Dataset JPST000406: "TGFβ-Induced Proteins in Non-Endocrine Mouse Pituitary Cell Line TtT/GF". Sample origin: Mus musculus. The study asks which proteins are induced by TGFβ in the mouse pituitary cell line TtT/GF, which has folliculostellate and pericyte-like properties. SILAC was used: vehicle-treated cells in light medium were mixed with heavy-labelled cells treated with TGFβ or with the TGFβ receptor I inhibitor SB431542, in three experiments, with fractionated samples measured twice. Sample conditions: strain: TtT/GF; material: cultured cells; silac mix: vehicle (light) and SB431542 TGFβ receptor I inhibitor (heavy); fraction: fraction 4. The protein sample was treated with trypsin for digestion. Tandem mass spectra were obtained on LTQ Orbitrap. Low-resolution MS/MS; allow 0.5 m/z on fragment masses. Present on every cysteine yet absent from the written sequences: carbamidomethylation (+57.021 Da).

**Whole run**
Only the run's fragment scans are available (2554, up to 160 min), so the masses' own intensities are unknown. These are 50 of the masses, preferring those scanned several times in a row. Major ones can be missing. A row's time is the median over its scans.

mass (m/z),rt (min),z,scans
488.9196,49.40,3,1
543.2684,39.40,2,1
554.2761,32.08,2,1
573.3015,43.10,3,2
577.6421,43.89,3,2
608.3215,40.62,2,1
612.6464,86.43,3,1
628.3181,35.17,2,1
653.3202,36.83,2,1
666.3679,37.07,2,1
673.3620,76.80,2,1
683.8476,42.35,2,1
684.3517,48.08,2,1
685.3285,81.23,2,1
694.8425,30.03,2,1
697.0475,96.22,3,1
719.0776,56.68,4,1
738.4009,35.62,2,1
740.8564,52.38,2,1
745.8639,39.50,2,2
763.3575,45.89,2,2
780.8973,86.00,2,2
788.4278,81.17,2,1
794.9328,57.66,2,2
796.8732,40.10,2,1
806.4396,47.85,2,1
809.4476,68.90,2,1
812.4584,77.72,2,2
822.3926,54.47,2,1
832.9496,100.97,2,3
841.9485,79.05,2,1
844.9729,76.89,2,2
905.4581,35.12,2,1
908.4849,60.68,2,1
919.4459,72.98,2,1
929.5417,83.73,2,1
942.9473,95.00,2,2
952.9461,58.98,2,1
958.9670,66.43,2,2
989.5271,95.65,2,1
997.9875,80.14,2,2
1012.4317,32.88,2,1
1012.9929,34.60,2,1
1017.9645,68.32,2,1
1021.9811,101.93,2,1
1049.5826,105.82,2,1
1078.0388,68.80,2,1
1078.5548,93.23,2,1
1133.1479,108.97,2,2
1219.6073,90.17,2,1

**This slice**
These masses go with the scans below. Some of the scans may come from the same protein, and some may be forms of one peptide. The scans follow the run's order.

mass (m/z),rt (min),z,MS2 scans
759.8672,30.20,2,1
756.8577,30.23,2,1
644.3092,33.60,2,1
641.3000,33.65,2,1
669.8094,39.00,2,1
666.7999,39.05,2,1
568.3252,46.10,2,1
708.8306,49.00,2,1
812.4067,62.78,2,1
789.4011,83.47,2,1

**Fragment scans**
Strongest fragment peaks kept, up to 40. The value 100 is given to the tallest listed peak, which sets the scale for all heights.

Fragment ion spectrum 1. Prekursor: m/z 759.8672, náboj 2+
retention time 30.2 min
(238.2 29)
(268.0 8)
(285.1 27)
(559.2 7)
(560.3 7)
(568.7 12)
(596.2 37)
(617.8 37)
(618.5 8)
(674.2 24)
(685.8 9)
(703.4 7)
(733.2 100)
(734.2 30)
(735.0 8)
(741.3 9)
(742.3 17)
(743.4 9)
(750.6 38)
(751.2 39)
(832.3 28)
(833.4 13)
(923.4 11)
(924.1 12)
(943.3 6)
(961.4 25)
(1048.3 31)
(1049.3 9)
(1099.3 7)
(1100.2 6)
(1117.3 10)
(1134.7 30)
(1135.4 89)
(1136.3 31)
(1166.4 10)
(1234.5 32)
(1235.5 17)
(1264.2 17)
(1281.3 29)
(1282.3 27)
Best hit: NGLVSSEVHNEDGR[Label:13C(6)] 0.99
Annotation: 733.2 (y6), 1135.4 (y10), 751.2 (p-H2O(2+)), 617.8 (y11(2+)), 596.2 (y5), 1234.5 (y11), 1048.3 (y9), 1136.3 (y10 isotope), 734.2 (y6 isotope), 238.2 (y2), 832.3 (y7), 285.1 (b3), 961.4 (y8), 674.2 (y12(2+)), 1235.5 (y11 isotope), 833.4 (y7 isotope), 568.7 (y10(2+)), 923.4 (b9), 1117.3 (y10-H2O), 1166.4 (b11), 1049.3 (y9 isotope), 268.0 (b3-NH3), 559.2 (y10-H2O(2+)), 943.3 (y8-H2O)

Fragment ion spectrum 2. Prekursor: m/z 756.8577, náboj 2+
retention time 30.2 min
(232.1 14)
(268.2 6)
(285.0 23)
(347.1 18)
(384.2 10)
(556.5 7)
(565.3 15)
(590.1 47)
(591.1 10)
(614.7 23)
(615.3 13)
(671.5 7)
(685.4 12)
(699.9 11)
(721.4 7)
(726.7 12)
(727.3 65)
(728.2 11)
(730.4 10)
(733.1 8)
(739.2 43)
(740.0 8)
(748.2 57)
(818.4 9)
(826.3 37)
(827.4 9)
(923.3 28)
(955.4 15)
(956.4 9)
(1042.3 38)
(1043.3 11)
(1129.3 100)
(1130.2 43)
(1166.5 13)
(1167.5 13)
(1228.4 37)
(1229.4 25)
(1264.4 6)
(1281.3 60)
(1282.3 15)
Compared with scan 1, the neutral mass is about 6.02 Da lighter. The peaks in common include scan 1's b3, b9 and b11. Moved by the same mass: that scan's y2 to 232.1, y5 to 590.1, y6 to 727.3, y7 to 826.3, y8 to 955.4.
Best hit: NGLVSSEVHNEDGR 0.99
Annotation: 1129.3 (y10), 727.3 (y6), 1281.3 (b12), 748.2 (p-H2O(2+)), 590.1 (y5), 1130.2 (y10 isotope), 1042.3 (y9), 826.3 (y7), 1228.4 (y11), 923.3 (b9), 1229.4 (y11 isotope), 614.7 (y11(2+)), 285.0 (b3), 347.1 (y3), 955.4 (y8), 565.3 (y10(2+)), 1282.3 (b12 isotope), 232.1 (y2), 1166.5 (b11), 699.9 (y13(2+)), 728.2 (y6 isotope), 1043.3 (y9 isotope), 591.1 (y5 isotope), 384.2 (b4), 827.4 (y7 isotope), 956.4 (y8 isotope), 671.5 (y12(2+)), 1264.4 (b12-NH3), 268.2 (b3-NH3)

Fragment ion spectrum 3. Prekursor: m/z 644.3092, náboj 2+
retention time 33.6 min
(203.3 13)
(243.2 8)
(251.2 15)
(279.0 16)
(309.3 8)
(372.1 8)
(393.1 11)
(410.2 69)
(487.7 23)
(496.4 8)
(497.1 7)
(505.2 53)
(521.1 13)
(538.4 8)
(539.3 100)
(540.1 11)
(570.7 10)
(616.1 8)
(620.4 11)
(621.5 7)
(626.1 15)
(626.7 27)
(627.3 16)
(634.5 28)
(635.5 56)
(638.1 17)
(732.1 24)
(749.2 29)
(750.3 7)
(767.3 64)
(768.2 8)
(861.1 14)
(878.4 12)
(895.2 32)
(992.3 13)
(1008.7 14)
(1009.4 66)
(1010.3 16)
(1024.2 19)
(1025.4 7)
Best hit: FMNQEVETQR[Label:13C(6)] 0.99
Annotation: 539.3 (y4), 410.2 (y3), 1009.4 (y8), 767.3 (y6), 635.5 (p-H2O(2+)), 505.2 (y8(2+)), 895.2 (y7), 749.2 (b6), 732.1 (b6-NH3), 638.1 (y5), 279.0 (b2), 1010.3 (y8 isotope), 251.2 (a2), 521.1 (b4), 992.3 (y8-NH3), 878.4 (b7), 393.1 (b3), 540.1 (y4 isotope), 570.7 (y9(2+)), 309.3 (y2), 768.2 (y6 isotope)

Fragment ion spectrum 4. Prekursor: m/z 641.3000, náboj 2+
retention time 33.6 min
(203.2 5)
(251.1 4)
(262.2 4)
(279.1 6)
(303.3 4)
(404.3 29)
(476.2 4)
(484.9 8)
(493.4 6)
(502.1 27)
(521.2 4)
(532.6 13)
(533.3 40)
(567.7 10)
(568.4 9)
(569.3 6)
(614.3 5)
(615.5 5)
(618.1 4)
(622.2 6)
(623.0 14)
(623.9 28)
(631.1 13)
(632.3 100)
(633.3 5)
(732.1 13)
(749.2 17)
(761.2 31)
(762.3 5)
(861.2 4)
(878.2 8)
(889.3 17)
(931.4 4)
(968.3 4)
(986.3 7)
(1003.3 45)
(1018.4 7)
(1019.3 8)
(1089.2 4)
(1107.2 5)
Against scan 3, this peptide measures about 6.02 Da lighter. The peaks in common include that scan's b2, b4, b6 and b7. Moved by the same mass: scan 3's y2 to 303.3, y3 to 404.3, y4 to 533.3, y6 to 761.2, y7 to 889.3.
Best hit: FMNQEVETQR 0.99
Annotation: 1003.3 (y8), 533.3 (y4), 761.2 (y6), 404.3 (y3), 502.1 (y8(2+)), 889.3 (y7), 749.2 (b6), 732.1 (b6-NH3), 567.7 (y9(2+)), 878.2 (b7), 986.3 (y8-NH3), 622.2 (a5), 279.1 (b2), 614.3 (y5-H2O), 762.3 (y6 isotope), 1107.2 (b9), 861.2 (b7-NH3), 521.2 (b4), 1089.2 (b9-H2O), 303.3 (y2), 251.1 (a2)

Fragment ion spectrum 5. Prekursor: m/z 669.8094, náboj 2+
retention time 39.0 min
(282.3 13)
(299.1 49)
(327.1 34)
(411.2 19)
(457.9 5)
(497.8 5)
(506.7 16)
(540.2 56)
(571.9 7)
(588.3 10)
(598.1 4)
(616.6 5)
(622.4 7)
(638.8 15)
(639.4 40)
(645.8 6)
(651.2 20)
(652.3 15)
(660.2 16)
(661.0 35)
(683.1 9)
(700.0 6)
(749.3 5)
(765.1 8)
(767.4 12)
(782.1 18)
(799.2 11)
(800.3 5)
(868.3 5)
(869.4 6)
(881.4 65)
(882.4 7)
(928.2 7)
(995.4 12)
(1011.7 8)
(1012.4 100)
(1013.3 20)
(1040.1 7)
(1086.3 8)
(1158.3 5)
Best hit: YYMNQVEETR[Label:13C(6)] 0.99
Annotation: 1012.4 (y8), 881.4 (y7), 540.2 (y4), 299.1 (a2), 639.4 (y5), 661.0 (p-H2O(2+)), 327.1 (b2), 1013.3 (y8 isotope), 411.2 (y3), 506.7 (y8(2+)), 282.3 (y2), 767.4 (y6), 995.4 (y8-NH3), 799.2 (b6), 588.3 (y9(2+)), 882.4 (y7 isotope), 928.2 (b7), 622.4 (y5-NH3), 800.3 (b6 isotope), 749.3 (y6-H2O), 497.8 (y8-H2O(2+))

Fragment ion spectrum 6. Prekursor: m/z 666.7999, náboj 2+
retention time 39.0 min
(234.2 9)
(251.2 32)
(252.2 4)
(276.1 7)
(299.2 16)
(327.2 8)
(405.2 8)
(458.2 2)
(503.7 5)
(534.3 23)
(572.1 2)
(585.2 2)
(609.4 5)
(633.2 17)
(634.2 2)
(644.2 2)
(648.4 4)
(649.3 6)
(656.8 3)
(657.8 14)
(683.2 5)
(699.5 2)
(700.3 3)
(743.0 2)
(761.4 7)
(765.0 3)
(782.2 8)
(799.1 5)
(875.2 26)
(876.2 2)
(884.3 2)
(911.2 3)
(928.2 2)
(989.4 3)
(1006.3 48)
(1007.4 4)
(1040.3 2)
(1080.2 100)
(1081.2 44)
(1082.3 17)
Against scan 5, the neutral mass is about 6.02 Da lighter. Recurring here: that scan's b2, b6 and b7. Shifted by that mass: scan 5's y2 to 276.1, y3 to 405.2, y4 to 534.3, y5 to 633.2, y6 to 761.4.
Best hit: YYMNQVEETR 0.99
Annotation: 1006.3 (y8), 875.2 (y7), 534.3 (y4), 633.2 (y5), 299.2 (a2), 657.8 (p-H2O(2+)), 327.2 (b2), 782.2 (b6-NH3), 405.2 (y3), 761.4 (y6), 276.1 (y2), 683.2 (b5-NH3), 799.1 (b6), 503.7 (y8(2+)), 1007.4 (y8 isotope), 989.4 (y8-NH3), 700.3 (b5), 911.2 (b7-NH3), 634.2 (y5 isotope), 585.2 (y9(2+)), 928.2 (b7), 1040.3 (b8-NH3), 572.1 (b4), 876.2 (y7 isotope)

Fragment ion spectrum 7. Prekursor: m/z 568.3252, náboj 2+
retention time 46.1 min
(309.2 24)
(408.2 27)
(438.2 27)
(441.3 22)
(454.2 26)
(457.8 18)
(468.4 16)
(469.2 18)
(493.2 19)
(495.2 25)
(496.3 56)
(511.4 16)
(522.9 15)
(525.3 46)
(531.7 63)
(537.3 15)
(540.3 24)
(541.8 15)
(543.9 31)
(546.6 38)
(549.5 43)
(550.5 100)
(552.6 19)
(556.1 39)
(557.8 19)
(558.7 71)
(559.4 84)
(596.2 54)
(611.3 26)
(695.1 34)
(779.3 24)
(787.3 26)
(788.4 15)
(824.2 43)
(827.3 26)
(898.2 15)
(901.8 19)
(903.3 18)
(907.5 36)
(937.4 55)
Best hit: VVLEVASEAGR[Label:13C(6)] 0.99
Annotation: 559.4 (p-H2O(2+)), 937.4 (y9), 596.2 (y6), 525.3 (y5), 824.2 (y8), 695.1 (y7), 438.2 (y4), 827.3 (b8), 611.3 (b6), 309.2 (y3), 540.3 (b5), 441.3 (b4), 469.2 (y9(2+))

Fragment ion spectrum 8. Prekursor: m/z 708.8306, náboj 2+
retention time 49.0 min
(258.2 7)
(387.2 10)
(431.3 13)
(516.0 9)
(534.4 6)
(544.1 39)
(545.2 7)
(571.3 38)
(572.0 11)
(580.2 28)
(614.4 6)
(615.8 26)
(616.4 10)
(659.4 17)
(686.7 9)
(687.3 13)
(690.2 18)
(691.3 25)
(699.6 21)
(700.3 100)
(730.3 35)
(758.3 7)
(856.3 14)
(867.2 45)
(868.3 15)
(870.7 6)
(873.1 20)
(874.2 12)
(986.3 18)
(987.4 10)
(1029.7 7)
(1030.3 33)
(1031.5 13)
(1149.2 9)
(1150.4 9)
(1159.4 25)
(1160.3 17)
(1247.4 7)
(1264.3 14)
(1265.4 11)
Best hit: WAEYHADIYDK[Label:13C(6)] 0.99
Annotation: 867.2 (y7), 544.1 (y4), 571.3 (y9-H2O(2+)), 730.3 (y6), 1030.3 (y8), 580.2 (y9(2+)), 615.8 (y10(2+)), 1159.4 (y9), 699.6 (p-H2O(2+)), 873.1 (b7), 986.3 (b8), 1160.3 (y9 isotope), 659.4 (y5), 868.3 (y7 isotope), 1264.3 (b10), 431.3 (y3), 1031.5 (y8 isotope), 687.3 (b5), 874.2 (b7 isotope), 1265.4 (b10 isotope), 387.2 (b3), 987.4 (b8 isotope), 516.0 (y8(2+)), 1149.2 (b9), 258.2 (b2), 1247.4 (b10-NH3), 758.3 (b6), 545.2 (y4 isotope)

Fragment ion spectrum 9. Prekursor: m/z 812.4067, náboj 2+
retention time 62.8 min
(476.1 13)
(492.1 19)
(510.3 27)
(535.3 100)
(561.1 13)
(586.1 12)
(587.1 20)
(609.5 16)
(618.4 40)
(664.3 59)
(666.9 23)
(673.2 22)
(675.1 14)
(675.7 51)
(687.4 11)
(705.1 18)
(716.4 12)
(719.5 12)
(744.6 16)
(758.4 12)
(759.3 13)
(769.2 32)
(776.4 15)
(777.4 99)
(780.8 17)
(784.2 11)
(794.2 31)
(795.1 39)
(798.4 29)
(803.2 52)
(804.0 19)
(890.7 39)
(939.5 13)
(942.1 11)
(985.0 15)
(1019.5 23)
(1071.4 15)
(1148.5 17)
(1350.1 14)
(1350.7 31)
Best hit: SWDSEEILEGYK[Label:13C(6)]R[Label:13C(6)] 0.99
Annotation: 535.3 (y4), 777.4 (y6), 664.3 (y5), 803.2 (p-H2O(2+)), 675.7 (y11(2+)), 618.4 (y10(2+)), 890.7 (y7), 769.2 (y12(2+)), 1350.7 (y11), 510.3 (y8(2+)), 1019.5 (y8), 587.1 (b5-H2O), 1148.5 (y9), 609.5 (y10-H2O(2+)), 1071.4 (b9-H2O), 759.3 (y6-H2O), 476.1 (b4)

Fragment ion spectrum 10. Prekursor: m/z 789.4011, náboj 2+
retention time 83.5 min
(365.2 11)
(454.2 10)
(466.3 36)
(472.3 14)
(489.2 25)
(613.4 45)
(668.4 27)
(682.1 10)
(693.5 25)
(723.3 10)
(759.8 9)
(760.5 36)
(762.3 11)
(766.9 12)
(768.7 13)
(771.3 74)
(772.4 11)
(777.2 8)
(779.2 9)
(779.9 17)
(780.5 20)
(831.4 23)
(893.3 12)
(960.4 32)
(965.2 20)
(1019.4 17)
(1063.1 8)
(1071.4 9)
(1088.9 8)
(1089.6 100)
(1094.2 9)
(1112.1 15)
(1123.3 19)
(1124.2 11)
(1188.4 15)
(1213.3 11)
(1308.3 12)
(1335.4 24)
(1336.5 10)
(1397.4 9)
Best hit: SSTNVEEAFFTLAR[Label:13C(6)] 0.99
Annotation: 1089.6 (y9), 613.4 (y5), 760.5 (y6), 466.3 (y4), 960.4 (y8), 489.2 (b5), 693.5 (y12-H2O(2+)), 831.4 (y7), 965.2 (b9), 780.5 (p-H2O(2+)), 1188.4 (y10), 365.2 (y3)

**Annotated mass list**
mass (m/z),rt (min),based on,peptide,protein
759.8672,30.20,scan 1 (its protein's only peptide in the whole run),NGLVSSEVHNEDGR[Label:13C(6)],Tmem106b (rests on one peptide)
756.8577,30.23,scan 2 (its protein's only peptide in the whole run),NGLVSSEVHNEDGR,Tmem106b (rests on one peptide)
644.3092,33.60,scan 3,FMNQEVETQR[Label:13C(6)],Lama5
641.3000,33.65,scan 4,FMNQEVETQR,Lama5
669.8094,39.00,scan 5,YYMNQVEETR[Label:13C(6)],Thop1
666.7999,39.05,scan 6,YYMNQVEETR,Thop1
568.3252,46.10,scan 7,VVLEVASEAGR[Label:13C(6)],Lama5
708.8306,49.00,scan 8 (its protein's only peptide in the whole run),WAEYHADIYDK[Label:13C(6)],Phpt1 (rests on one peptide)
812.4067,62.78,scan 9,SWDSEEILEGYK[Label:13C(6)]R[Label:13C(6)],Nars1
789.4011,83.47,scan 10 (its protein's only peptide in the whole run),SSTNVEEAFFTLAR[Label:13C(6)],Rab8b (rests on one peptide)

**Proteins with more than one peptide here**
- Scans 3, 4 and 7: 2 peptides of Laminin subunit alpha-5 (Lama5, Q61001). These scans cover residues 1812-1822 and 3189-3198 of its 3718 residues.